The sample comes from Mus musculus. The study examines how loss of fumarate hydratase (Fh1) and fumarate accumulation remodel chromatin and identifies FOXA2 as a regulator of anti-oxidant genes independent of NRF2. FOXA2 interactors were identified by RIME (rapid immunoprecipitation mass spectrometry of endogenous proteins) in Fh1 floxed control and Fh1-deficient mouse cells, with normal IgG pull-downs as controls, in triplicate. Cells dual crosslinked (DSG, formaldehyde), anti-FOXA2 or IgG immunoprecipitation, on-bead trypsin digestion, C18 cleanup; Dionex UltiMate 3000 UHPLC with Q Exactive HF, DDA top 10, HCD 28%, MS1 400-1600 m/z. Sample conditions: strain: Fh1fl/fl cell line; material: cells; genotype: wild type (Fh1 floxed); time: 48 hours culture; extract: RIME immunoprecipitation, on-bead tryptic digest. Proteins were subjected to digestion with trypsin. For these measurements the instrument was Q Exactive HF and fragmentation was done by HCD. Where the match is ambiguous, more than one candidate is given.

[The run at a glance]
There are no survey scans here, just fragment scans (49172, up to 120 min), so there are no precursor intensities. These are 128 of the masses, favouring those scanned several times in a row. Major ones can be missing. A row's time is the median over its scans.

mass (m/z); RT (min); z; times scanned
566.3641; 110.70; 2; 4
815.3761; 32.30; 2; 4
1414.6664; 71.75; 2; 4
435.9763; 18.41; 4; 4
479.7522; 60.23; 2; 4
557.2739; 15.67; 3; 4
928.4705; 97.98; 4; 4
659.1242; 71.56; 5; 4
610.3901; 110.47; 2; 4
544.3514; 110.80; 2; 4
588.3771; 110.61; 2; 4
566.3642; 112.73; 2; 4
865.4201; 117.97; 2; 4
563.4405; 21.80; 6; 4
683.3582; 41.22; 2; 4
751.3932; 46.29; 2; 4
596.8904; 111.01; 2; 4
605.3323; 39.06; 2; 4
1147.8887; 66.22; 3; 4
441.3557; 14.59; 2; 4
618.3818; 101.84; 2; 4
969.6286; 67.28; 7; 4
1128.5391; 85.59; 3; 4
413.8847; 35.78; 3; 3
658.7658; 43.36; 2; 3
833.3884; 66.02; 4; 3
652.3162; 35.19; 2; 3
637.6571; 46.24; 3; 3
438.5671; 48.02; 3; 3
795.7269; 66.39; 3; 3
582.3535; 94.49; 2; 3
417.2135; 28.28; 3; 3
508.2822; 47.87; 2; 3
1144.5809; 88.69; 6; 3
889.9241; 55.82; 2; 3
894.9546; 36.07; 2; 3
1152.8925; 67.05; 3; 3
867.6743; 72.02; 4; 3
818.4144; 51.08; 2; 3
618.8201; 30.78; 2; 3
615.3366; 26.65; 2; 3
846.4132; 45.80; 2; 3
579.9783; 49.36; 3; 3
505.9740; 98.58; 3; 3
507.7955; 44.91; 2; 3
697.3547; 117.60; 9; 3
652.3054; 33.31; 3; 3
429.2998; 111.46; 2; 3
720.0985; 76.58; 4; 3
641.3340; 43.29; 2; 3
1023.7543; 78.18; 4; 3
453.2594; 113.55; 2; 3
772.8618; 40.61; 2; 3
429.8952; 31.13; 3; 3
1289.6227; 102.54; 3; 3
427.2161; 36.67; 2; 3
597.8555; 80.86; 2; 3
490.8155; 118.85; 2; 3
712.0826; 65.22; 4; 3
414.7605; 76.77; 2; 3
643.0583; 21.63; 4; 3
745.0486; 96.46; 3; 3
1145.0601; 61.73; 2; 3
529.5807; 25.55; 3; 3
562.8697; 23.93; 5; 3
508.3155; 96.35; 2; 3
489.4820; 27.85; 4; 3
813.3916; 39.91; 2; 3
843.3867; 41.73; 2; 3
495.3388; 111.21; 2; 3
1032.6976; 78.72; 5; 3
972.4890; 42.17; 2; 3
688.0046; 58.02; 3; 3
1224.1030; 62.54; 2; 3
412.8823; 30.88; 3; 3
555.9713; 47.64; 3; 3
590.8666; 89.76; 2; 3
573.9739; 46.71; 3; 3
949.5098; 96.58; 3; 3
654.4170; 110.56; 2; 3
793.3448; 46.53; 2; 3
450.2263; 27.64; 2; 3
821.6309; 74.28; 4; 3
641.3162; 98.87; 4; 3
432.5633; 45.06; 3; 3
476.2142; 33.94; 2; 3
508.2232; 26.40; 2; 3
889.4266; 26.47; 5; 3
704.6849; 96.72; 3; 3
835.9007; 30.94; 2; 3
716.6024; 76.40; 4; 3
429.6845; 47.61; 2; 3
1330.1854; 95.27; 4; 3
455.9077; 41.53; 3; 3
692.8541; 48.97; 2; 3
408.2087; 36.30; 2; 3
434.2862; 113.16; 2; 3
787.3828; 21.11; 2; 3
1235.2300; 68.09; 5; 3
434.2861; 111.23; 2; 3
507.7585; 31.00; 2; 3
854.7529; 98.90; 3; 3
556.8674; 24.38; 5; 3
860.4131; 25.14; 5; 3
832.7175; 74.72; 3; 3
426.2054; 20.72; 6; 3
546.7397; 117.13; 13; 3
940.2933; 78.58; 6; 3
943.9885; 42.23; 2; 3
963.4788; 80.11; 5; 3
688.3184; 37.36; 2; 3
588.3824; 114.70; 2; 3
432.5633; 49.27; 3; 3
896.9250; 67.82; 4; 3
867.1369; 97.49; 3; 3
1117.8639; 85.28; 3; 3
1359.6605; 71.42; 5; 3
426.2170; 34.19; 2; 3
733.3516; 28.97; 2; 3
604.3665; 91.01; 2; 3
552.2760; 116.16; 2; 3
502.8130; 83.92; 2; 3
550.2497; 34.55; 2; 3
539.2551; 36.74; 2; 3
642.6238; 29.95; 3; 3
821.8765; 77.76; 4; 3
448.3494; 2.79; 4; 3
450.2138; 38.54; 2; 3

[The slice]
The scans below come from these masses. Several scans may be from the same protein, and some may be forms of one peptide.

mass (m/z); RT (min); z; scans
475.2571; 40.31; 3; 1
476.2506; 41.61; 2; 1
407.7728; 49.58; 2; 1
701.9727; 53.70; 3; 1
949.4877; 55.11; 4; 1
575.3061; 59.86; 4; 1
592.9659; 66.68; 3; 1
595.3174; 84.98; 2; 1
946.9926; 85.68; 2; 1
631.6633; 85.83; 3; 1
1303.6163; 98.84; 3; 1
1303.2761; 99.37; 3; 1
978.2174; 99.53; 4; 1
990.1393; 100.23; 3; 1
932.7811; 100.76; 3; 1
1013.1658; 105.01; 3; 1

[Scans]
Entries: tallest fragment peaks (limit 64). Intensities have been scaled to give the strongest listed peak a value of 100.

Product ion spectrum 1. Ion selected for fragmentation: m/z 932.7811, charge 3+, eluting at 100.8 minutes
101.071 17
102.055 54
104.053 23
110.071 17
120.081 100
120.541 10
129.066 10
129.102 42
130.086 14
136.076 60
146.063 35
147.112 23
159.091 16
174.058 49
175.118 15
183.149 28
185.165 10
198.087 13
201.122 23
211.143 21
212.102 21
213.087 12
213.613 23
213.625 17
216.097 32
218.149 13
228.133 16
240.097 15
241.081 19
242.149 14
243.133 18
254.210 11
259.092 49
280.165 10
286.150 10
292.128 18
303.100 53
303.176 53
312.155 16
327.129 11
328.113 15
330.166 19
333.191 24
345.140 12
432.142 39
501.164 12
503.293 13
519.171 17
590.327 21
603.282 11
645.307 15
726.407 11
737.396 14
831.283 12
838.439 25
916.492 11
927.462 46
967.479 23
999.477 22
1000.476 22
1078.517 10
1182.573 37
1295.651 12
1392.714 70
Peptide: [Acetyl]-MEESQSDISLELPLSQETFSGLWK (confidence 99%)
Source protein: Cellular tumor antigen p53 (Tp53, P02340)
Peaks accounted for: 147.112 -> y1, 333.191 -> y2, 503.293 -> y4, 590.327 -> y5, 737.396 -> y6, 838.439 -> y7, 967.479 -> y8, 1182.573 -> y10, 1295.651 -> y11, 1392.714 -> y12, 174.058 -> b1, 303.100 -> b2, 432.142 -> b3, 519.171 -> b4, 129.102 -> y1-H2O, 130.086 -> y1-NH3, 1078.517 -> y9-NH3, 501.164 -> b4-H2O, 831.283 -> b7-H2O, 146.063 -> a1, 183.149 -> int LP-CO, 198.087 -> int SQ-H2O, 201.122 -> int IS, 211.143 -> int LP, 216.097 -> int SQ, 241.081 -> int EE-H2O, 243.133 -> int LE, 259.092 -> int EE, 292.128 -> int FSG, 312.155 -> int SLE-H2O, 327.129 -> int ESQ-H2O, 330.166 -> int SLE, 345.140 -> int ESQ, 101.071 -> Imm-Q, 102.055 -> Imm-E, 104.053 -> Imm-M, 120.081 -> Imm-F, 159.091 -> Imm-W

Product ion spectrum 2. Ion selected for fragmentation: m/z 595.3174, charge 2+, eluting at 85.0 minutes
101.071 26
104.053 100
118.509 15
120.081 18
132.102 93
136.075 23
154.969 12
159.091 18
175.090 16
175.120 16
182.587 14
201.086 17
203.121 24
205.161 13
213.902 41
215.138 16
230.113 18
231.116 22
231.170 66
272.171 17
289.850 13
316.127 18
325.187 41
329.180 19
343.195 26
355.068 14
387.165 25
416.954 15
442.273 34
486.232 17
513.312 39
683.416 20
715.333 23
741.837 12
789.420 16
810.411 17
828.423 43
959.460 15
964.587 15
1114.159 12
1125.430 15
Peptide: LTQVWEAMVL (confidence 99%)
Source protein: Crystallin beta-gamma domain containing 1 (Crybg1, A0A0G2JG52)
Peaks accounted for: 132.102 -> y1, 231.170 -> y2, 215.138 -> b2, 343.195 -> b3, 442.273 -> b4, 828.423 -> b7, 959.460 -> b8, 325.187 -> b3-H2O, 810.411 -> b7-H2O, 201.086 -> int EA, 203.121 -> int MV-CO, 230.113 -> int TQ, 231.116 -> int MV, 316.127 -> int WE, 329.180 -> int TQV, 387.165 -> int WEA, 486.232 -> int VWEA, 101.071 -> Imm-Q, 104.053 -> Imm-M, 159.091 -> Imm-W

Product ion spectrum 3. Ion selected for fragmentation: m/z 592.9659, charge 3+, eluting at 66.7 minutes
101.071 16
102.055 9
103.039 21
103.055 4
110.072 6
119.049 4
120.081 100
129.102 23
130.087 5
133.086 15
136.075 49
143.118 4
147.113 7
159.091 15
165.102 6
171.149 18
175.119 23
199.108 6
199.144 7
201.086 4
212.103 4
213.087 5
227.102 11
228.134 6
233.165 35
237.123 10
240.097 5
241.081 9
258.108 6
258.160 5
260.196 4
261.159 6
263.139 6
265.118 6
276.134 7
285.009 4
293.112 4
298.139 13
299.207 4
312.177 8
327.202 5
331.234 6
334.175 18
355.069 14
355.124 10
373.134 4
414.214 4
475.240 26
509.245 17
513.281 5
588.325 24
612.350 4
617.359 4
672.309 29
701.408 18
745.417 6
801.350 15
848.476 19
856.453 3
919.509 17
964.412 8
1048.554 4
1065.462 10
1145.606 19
Peptide: VVGGIWVTYEYGNYR via the M+1 peak (confidence 99%)
Source protein: Crystallin beta-gamma domain containing 1 (Crybg1, A0A0G2JG52)
Peaks accounted for: 175.119 -> y1, 509.245 -> y4, 672.309 -> y5, 801.350 -> y6, 964.412 -> y7, 1065.462 -> y8, 199.144 -> b2, 612.350 -> b6, 171.149 -> a2, 228.134 -> int GGI, 327.202 -> int VGGI, 414.214 -> int GGIW, 102.055 -> Imm-E, 136.075 -> Imm-Y, 159.091 -> Imm-W

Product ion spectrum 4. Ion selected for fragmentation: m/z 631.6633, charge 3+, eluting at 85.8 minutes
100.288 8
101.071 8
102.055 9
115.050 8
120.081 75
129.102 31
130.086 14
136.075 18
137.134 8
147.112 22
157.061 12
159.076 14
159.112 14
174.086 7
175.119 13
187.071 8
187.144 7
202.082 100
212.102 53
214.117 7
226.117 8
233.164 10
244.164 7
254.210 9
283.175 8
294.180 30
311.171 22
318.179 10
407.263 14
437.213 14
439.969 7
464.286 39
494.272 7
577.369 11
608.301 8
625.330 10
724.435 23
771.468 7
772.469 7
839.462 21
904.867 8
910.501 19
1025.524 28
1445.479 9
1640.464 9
Peptide: SNLPNVGSVDADFLGLFK (confidence 99%)
Source protein: Crystallin beta-gamma domain containing 1 (Crybg1, A0A0G2JG52)
Peaks accounted for: 147.112 -> y1, 294.180 -> y2, 407.263 -> y3, 464.286 -> y4, 577.369 -> y5, 724.435 -> y6, 839.462 -> y7, 910.501 -> y8, 1025.524 -> y9, 202.082 -> b2, 625.330 -> b6, 129.102 -> y1-H2O, 130.086 -> y1-NH3, 608.301 -> b6-NH3, 174.086 -> a2, 159.076 -> int DA-CO, 187.071 -> int DA, 212.102 -> int PN, 214.117 -> int NV, 311.171 -> int PNV, 318.179 -> int FLG, 120.081 -> Imm-F

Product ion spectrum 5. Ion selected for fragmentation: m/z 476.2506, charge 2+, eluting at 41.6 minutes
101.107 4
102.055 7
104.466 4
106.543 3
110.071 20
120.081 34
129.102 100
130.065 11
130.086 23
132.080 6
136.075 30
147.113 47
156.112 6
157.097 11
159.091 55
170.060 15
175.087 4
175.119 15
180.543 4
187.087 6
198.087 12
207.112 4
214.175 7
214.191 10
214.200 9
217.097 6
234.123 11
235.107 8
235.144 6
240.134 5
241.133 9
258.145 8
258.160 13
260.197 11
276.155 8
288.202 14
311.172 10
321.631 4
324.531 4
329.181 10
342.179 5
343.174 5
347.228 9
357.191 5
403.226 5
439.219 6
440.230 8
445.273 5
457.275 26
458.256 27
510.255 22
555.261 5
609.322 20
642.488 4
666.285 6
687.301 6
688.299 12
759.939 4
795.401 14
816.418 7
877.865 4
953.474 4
Peptide: GVWVAYEK (confidence 99%)
Source protein: Crystallin beta-gamma domain containing 1 (Crybg1, A0A0G2JG52)
Peaks accounted for: 147.113 -> y1, 276.155 -> y2, 439.219 -> y3, 510.255 -> y4, 609.322 -> y5, 795.401 -> y6, 157.097 -> b2, 343.174 -> b3, 130.086 -> y1-NH3, 258.145 -> y2-H2O, 129.102 -> a2, 207.112 -> int AY-CO, 235.107 -> int AY, 357.191 -> int WVA, 101.107 -> Imm-K, 102.055 -> Imm-E, 136.075 -> Imm-Y, 159.091 -> Imm-W

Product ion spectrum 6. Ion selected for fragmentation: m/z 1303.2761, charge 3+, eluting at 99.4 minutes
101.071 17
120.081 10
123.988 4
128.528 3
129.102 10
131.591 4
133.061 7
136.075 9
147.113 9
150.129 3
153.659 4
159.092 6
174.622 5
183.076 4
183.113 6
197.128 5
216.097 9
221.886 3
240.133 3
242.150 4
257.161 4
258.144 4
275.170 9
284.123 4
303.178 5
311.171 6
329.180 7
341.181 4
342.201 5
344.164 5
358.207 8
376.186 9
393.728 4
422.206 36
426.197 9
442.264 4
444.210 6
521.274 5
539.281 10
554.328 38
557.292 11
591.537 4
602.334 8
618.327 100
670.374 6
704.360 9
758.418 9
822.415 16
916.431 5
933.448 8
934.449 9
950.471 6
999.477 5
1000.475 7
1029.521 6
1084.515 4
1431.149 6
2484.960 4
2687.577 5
Peptide: ISQIDLFTEPEGLGLLNSYFDDTEEMQGFPVM[Oxidation]QK (confidence 90%)
Source protein: Crystallin beta-gamma domain containing 1 (Crybg1, A0A0G2JG52)
Peaks accounted for: 147.113 -> y1, 275.170 -> y2, 422.206 -> y3, 521.274 -> y4, 618.327 -> y5, 822.415 -> y7, 950.471 -> y8, 1431.149 -> y25++, 329.180 -> b3, 442.264 -> b4, 557.292 -> b5, 670.374 -> b6, 129.102 -> y1-H2O, 257.161 -> y2-H2O, 258.144 -> y2-NH3, 358.207 -> y3-CH4SO, 554.328 -> y5-CH4SO, 758.418 -> y7-CH4SO, 933.448 -> y8-NH3, 183.113 -> b2-H2O, 311.171 -> b3-H2O, 539.281 -> b5-H2O, 1029.521 -> b9-H2O, 197.128 -> int PV, 216.097 -> int SQ, 242.150 -> int QI, 284.123 -> int PEG, 342.201 -> int IDL, 344.164 -> int PVM[Oxidation], 376.186 -> int DLF, 444.210 -> int SQID, 101.071 -> Imm-Q, 120.081 -> Imm-F, 136.075 -> Imm-Y, 934.449 -> y8-NH3 isotope

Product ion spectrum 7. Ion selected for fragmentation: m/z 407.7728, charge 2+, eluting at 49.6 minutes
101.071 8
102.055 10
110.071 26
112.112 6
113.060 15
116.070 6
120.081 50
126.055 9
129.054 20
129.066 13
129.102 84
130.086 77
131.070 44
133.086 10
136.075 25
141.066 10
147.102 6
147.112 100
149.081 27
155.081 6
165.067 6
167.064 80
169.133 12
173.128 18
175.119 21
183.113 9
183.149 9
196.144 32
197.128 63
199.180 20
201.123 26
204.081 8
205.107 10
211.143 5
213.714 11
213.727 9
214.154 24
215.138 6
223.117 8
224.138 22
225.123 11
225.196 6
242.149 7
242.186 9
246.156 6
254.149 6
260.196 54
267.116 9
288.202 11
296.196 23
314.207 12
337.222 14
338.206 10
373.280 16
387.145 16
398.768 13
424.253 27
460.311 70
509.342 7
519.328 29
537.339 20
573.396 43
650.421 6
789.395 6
Peptide: QLLSIIK (confidence 98%)
Source protein: Nucleolar protein 11 (Nol11, Q8BJW5) (or a close relative)
Peaks accounted for: 147.112 -> y1, 260.196 -> y2, 373.280 -> y3, 460.311 -> y4, 573.396 -> y5, 242.149 -> b2, 129.102 -> y1-H2O, 130.086 -> y1-NH3, 242.186 -> y2-H2O, 224.138 -> b2-H2O, 225.123 -> b2-NH3, 337.222 -> b3-H2O, 338.206 -> b3-NH3, 424.253 -> b4-H2O, 537.339 -> b5-H2O, 650.421 -> b6-H2O, 101.071 -> a1, 214.154 -> a2, 398.768 -> precursor-H2O++, 296.196 -> int LLS-H2O, 314.207 -> int LLS

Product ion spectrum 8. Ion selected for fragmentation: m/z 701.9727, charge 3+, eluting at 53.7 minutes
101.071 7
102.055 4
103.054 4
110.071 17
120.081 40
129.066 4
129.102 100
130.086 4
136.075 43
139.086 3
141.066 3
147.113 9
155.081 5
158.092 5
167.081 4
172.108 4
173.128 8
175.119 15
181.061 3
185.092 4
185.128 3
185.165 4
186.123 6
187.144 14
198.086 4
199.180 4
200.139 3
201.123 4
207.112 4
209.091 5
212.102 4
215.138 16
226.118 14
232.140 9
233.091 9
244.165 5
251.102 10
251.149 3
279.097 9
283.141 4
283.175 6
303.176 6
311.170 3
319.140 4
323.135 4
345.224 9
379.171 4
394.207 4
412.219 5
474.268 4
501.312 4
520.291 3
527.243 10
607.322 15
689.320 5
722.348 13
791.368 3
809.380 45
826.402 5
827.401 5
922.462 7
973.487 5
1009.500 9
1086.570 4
Peptide: YDPGHSFSGM[Oxidation]SLSDSMTLR (confidence 90%)
Source protein: Crystallin beta-gamma domain containing 1 (Crybg1, A0A0G2JG52)
Peaks accounted for: 175.119 -> y1, 520.291 -> y4, 607.322 -> y5, 722.348 -> y6, 809.380 -> y7, 922.462 -> y8, 1009.500 -> y9, 279.097 -> b2, 158.092 -> y1-NH3, 186.123 -> y3-H2O++, 791.368 -> y7-H2O, 251.102 -> a2, 379.171 -> int PGHS, 110.071 -> Imm-H, 120.081 -> Imm-F, 136.075 -> Imm-Y

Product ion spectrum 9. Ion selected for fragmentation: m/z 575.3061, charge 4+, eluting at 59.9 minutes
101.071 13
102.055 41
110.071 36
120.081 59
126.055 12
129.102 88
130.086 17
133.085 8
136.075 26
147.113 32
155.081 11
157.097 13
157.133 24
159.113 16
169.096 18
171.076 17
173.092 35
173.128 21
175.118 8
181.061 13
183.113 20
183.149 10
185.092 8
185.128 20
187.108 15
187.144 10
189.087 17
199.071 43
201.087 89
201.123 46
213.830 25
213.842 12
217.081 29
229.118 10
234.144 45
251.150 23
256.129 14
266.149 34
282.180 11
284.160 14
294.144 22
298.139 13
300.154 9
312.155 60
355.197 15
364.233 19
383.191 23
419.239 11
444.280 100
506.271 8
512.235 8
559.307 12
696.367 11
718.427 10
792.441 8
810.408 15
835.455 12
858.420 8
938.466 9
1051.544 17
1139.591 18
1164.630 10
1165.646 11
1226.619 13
Peptide: ESLAEVSPALHLLQNHDPISK (confidence 99%)
Source protein: Crystallin beta-gamma domain containing 1 (Crybg1, A0A0G2JG52)
Peaks accounted for: 147.113 -> y1, 234.144 -> y2, 444.280 -> y4, 559.307 -> y5, 696.367 -> y6, 810.408 -> y7, 938.466 -> y8, 1051.544 -> y9, 1164.630 -> y10, 835.455 -> y15++, 217.081 -> b2, 129.102 -> y1-H2O, 130.086 -> y1-NH3, 199.071 -> b2-H2O, 312.155 -> b3-H2O, 383.191 -> b4-H2O, 512.235 -> b5-H2O, 102.055 -> a1, 189.087 -> a2, 256.129 -> int SPA, 266.149 -> int VSP-H2O, 282.180 -> int PAL, 284.160 -> int VSP, 300.154 -> int AEV, 355.197 -> int VSPA, 364.233 -> int LHL, 419.239 -> int PALH, 101.071 -> Imm-Q, 110.071 -> Imm-H

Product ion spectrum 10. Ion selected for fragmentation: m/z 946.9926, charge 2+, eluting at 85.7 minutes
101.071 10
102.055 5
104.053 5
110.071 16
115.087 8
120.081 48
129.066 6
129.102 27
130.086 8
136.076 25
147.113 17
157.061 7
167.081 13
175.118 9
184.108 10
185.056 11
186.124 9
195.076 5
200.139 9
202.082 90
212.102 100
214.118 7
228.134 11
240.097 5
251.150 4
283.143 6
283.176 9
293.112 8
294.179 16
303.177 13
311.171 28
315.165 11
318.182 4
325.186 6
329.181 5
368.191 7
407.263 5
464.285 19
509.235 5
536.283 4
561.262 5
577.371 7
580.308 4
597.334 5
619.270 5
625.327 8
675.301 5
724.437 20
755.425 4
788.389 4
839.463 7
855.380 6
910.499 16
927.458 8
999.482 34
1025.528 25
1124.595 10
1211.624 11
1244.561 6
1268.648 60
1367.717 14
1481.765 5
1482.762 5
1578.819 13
The same neutral mass as scan 4, in a different charge state and at about the same time. Recurring here: that scan's y2, y3, y4, y5, y6, y7, y8 and y9.
Peptide: SNLPNVGSVDADFLGLFK (confidence 99%)
Source protein: Crystallin beta-gamma domain containing 1 (Crybg1, A0A0G2JG52)
Peaks accounted for: 147.113 -> y1, 294.179 -> y2, 407.263 -> y3, 464.285 -> y4, 577.371 -> y5, 724.437 -> y6, 839.463 -> y7, 910.499 -> y8, 1025.528 -> y9, 1124.595 -> y10, 1211.624 -> y11, 1268.648 -> y12, 1367.717 -> y13, 1481.765 -> y14, 1578.819 -> y15, 202.082 -> b2, 315.165 -> b3, 625.327 -> b6, 129.102 -> y1-H2O, 130.086 -> y1-NH3, 185.056 -> b2-NH3, 509.235 -> b5-NH3, 597.334 -> a6, 184.108 -> int PN-CO, 186.124 -> int NV-CO, 200.139 -> int NL-CO, 212.102 -> int PN, 214.118 -> int NV, 228.134 -> int NL, 311.171 -> int PNV, 318.182 -> int FLG, 325.186 -> int NLP, 368.191 -> int PNVG, 120.081 -> Imm-F, 1482.762 -> y14 isotope

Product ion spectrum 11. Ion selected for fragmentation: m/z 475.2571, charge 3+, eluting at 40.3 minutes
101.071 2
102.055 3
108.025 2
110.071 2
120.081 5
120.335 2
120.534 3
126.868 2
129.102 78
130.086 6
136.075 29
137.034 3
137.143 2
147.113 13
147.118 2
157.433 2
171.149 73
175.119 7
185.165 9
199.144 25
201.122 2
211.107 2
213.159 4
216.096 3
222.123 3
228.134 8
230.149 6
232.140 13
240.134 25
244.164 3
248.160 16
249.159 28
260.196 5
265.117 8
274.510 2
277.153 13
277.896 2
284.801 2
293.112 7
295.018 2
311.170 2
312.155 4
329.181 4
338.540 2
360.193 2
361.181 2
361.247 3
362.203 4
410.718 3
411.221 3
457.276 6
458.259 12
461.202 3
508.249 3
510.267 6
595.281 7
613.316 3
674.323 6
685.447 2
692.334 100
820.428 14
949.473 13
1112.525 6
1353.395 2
Peptide: VVIYEKPSFEGR (confidence 99%)
Source protein: Crystallin beta-gamma domain containing 1 (Crybg1, A0A0G2JG52)
Peaks accounted for: 175.119 -> y1, 232.140 -> y2, 361.181 -> y3, 508.249 -> y4, 595.281 -> y5, 692.334 -> y6, 820.428 -> y7, 410.718 -> y7++, 949.473 -> y8, 1112.525 -> y9, 613.316 -> y10++, 199.144 -> b2, 674.323 -> y6-H2O, 457.276 -> b4-H2O, 171.149 -> a2, 185.165 -> int VI-CO, 213.159 -> int VI, 249.159 -> int IY-CO, 265.117 -> int YE-CO, 277.153 -> int IY, 293.112 -> int YE, 461.202 -> int PSFE, 102.055 -> Imm-E, 120.081 -> Imm-F, 136.075 -> Imm-Y

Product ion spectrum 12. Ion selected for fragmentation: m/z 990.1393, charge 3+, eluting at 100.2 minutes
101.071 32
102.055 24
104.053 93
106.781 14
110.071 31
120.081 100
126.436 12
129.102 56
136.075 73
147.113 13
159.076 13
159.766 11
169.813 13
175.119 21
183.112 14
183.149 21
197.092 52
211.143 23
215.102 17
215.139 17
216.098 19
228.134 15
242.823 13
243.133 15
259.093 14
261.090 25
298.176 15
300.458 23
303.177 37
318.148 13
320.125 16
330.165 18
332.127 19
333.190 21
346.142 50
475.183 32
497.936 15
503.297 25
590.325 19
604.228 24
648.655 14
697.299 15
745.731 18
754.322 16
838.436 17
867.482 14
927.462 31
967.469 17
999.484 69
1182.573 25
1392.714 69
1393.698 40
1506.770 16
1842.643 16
Compared with scan 1, the neutral mass is about 172.07 Da heavier. The peaks in common include that scan's y1, y2, y4, y5, y7, y10 and y12. Moved by the same mass: that scan's b2 to 475.183 (b4 here), b3 to 604.228 (b5 here).
Peptide: [Acetyl]-TAMEESQSDISLELPLSQETFSGLWK (confidence 90%)
Source protein: Cellular tumor antigen p53 (Tp53, P02340)
Peaks accounted for: 147.113 -> y1, 333.190 -> y2, 503.297 -> y4, 590.325 -> y5, 838.436 -> y7, 1182.573 -> y10, 1392.714 -> y12, 215.102 -> b2, 346.142 -> b3, 475.183 -> b4, 604.228 -> b5, 129.102 -> y1-H2O, 197.092 -> b2-H2O, 318.148 -> a3, 298.176 -> int PLS, 330.165 -> int SLE, 332.127 -> int AME, 101.071 -> Imm-Q, 102.055 -> Imm-E, 104.053 -> Imm-M, 120.081 -> Imm-F

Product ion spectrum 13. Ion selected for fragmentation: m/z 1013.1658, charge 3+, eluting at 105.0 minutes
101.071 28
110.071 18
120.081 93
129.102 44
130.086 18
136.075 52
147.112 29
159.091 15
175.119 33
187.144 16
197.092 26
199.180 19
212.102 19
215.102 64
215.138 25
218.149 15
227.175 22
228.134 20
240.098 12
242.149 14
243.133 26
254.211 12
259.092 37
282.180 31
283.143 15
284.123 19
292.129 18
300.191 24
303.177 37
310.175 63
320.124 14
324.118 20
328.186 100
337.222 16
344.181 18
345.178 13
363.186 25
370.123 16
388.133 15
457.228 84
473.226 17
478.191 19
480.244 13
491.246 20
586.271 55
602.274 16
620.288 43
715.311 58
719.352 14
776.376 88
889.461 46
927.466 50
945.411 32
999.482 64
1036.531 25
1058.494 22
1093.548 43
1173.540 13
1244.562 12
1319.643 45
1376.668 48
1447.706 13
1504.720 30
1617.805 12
Peptide: [Acetyl]-ATLEEEFTLSTGVLGAGPEGFLGVEQTDK (confidence 99%)
Source protein: Nucleolar protein 11 (Nol11, Q8BJW5)
Peaks accounted for: 147.112 -> y1, 363.186 -> y3, 491.246 -> y4, 620.288 -> y5, 719.352 -> y6, 776.376 -> y7, 889.461 -> y8, 1036.531 -> y9, 1093.548 -> y10, 1319.643 -> y12, 1376.668 -> y13, 1447.706 -> y14, 1504.720 -> y15, 1617.805 -> y16, 215.102 -> b2, 328.186 -> b3, 457.228 -> b4, 586.271 -> b5, 715.311 -> b6, 129.102 -> y1-H2O, 130.086 -> y1-NH3, 345.178 -> y3-H2O, 602.274 -> y5-H2O, 197.092 -> b2-H2O, 310.175 -> b3-H2O, 945.411 -> b8-H2O, 1058.494 -> b9-H2O, 300.191 -> a3, 187.144 -> int TL-CO, 215.138 -> int TL, 242.149 -> int LGA, 243.133 -> int LE, 259.092 -> int EE, 284.123 -> int GPE, 344.181 -> int TLE, 370.123 -> int EEE-H2O, 388.133 -> int EEE, 473.226 -> int TLEE, 101.071 -> Imm-Q, 120.081 -> Imm-F

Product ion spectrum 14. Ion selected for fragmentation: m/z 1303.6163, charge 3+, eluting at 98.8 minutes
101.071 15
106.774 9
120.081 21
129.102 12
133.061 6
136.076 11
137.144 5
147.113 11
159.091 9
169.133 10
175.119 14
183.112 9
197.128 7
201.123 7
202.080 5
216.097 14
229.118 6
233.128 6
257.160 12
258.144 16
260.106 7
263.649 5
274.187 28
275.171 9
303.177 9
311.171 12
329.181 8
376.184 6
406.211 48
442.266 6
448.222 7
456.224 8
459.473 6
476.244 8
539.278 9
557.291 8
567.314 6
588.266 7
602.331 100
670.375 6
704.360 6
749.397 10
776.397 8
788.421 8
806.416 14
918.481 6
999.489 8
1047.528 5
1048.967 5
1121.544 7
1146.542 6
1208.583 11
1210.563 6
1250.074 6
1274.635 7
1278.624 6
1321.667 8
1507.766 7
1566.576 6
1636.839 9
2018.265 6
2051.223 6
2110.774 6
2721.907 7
Peptide: ISQIDLFTEPEGLGLLNSYFDDTEEM[Oxidation]QGFPVMQK via the M+1 peak (confidence 85%); alternatively ISQIDLFTEPEGLGLLN[Deamidated]SYFDDTEEM[Oxidation]QGFPVMQK (confidence 5%)
A deamidated peptide is hard to tell from a heavier isotope of the unmodified one.
Source protein: Crystallin beta-gamma domain containing 1 (Crybg1, A0A0G2JG52)
Peaks accounted for (best match): 147.113 -> y1, 275.171 -> y2, 406.211 -> y3, 602.331 -> y5, 749.397 -> y6, 806.416 -> y7, 1210.563 -> y10, 201.123 -> b2, 329.181 -> b3, 442.266 -> b4, 557.291 -> b5, 670.375 -> b6, 918.481 -> b8, 1047.528 -> b9, 129.102 -> y1-H2O, 257.160 -> y2-H2O, 258.144 -> y2-NH3, 183.112 -> b2-H2O, 311.171 -> b3-H2O, 539.278 -> b5-H2O, 169.133 -> int PV-CO, 197.128 -> int PV, 202.080 -> int NS, 216.097 -> int SQ, 229.118 -> int ID, 260.106 -> int MQ, 376.184 -> int DLF, 456.224 -> int PVMQ, 567.314 -> int PEGLGL, 101.071 -> Imm-Q, 120.081 -> Imm-F, 136.076 -> Imm-Y

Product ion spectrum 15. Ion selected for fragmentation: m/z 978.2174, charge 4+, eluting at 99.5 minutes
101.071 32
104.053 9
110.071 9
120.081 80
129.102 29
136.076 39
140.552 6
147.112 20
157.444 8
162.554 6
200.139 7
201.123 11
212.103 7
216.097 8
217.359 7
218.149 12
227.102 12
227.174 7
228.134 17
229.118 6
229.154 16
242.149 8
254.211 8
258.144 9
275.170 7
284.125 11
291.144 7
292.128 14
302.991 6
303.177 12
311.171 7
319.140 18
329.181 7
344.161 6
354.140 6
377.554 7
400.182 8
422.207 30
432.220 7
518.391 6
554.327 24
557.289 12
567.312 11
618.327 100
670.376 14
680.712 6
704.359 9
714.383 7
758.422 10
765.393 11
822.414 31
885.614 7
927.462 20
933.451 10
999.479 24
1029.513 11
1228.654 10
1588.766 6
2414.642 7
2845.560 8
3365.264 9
Peptide: ISQIDLFTEPEGLGLLNSYFDDTEEMQGFPVM[Oxidation]QK via the M+2 peak (confidence 80%); alternatively ISQIDLFTEPEGLGLLN[Deamidated]SYFDDTEEMQGFPVM[Oxidation]QK via the M+1 peak (confidence 5%)
A deamidated peptide is hard to tell from a heavier isotope of the unmodified one.
Source protein: Crystallin beta-gamma domain containing 1 (Crybg1, A0A0G2JG52)
Peaks accounted for (best match): 147.112 -> y1, 275.170 -> y2, 422.207 -> y3, 618.327 -> y5, 765.393 -> y6, 822.414 -> y7, 201.123 -> b2, 329.181 -> b3, 557.289 -> b5, 670.376 -> b6, 129.102 -> y1-H2O, 258.144 -> y2-NH3, 554.327 -> y5-CH4SO, 758.422 -> y7-CH4SO, 933.451 -> y8-NH3, 311.171 -> b3-H2O, 1029.513 -> b9-H2O, 200.139 -> int LN-CO, 216.097 -> int SQ, 227.102 -> int EP, 227.174 -> int LL, 228.134 -> int LN, 229.118 -> int ID, 242.149 -> int QI, 284.125 -> int PEG, 344.161 -> int PVM[Oxidation], 567.312 -> int PEGLGL, 101.071 -> Imm-Q, 104.053 -> Imm-M, 120.081 -> Imm-F, 136.076 -> Imm-Y

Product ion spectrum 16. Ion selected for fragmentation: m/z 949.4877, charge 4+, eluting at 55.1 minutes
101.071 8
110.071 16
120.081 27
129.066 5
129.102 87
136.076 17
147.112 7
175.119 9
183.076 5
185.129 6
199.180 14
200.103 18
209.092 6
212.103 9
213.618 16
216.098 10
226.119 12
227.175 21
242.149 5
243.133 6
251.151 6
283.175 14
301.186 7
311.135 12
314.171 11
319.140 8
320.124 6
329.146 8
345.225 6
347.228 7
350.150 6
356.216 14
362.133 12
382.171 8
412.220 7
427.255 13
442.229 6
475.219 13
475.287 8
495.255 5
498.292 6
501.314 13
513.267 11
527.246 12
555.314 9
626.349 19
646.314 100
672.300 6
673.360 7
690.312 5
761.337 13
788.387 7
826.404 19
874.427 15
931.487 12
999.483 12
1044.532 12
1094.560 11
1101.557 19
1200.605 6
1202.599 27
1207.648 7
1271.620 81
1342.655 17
Peptide: no confident match

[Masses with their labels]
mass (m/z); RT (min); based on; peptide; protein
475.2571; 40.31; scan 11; VVIYEKPSFEGR; Crybg1
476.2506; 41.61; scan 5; GVWVAYEK; Crybg1
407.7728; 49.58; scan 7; QLLSIIK; Nol11 (or a close relative)
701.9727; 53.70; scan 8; YDPGHSFSGM[Oxidation]SLSDSMTLR; Crybg1
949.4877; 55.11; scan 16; unknown; -
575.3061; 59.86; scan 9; ESLAEVSPALHLLQNHDPISK; Crybg1
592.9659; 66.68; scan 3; VVGGIWVTYEYGNYR via the M+1 peak; Crybg1
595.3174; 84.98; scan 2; LTQVWEAMVL; Crybg1
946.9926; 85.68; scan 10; SNLPNVGSVDADFLGLFK; Crybg1
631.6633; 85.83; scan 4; SNLPNVGSVDADFLGLFK; Crybg1
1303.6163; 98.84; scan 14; ISQIDLFTEPEGLGLLNSYFDDTEEM[Oxidation]QGFPVMQK via the M+1 peak; Crybg1
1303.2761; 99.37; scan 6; ISQIDLFTEPEGLGLLNSYFDDTEEMQGFPVM[Oxidation]QK; Crybg1
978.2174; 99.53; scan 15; ISQIDLFTEPEGLGLLNSYFDDTEEMQGFPVM[Oxidation]QK via the M+2 peak (uncertain); Crybg1
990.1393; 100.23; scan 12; [Acetyl]-TAMEESQSDISLELPLSQETFSGLWK; Tp53
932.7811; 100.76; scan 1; [Acetyl]-MEESQSDISLELPLSQETFSGLWK; Tp53
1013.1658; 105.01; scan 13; [Acetyl]-ATLEEEFTLSTGVLGAGPEGFLGVEQTDK; Nol11

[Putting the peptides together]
- Scans 1 and 12: 2 peptides of Cellular tumor antigen p53 (Tp53, P02340). These scans cover residues 2-27 of its 390 residues.
- Scans 2, 3, 4, 5, 6, 8, 9, 10, 11, 14 and 15: 8 peptides of Crystallin beta-gamma domain containing 1 (Crybg1, A0A0G2JG52). These scans cover residues 1112-1132, 1317-1334, 1338-1356, 1466-1499, 1564-1575, 1615-1622, 1884-1898 and 2056-2065 of its 2065 residues.
- Scans 7 and 13: 2 peptides of Nucleolar protein 11 (Nol11, Q8BJW5). These scans cover residues 2-30 and 399-405 of its 723 residues. 1 of the peptides could also come from a close relative.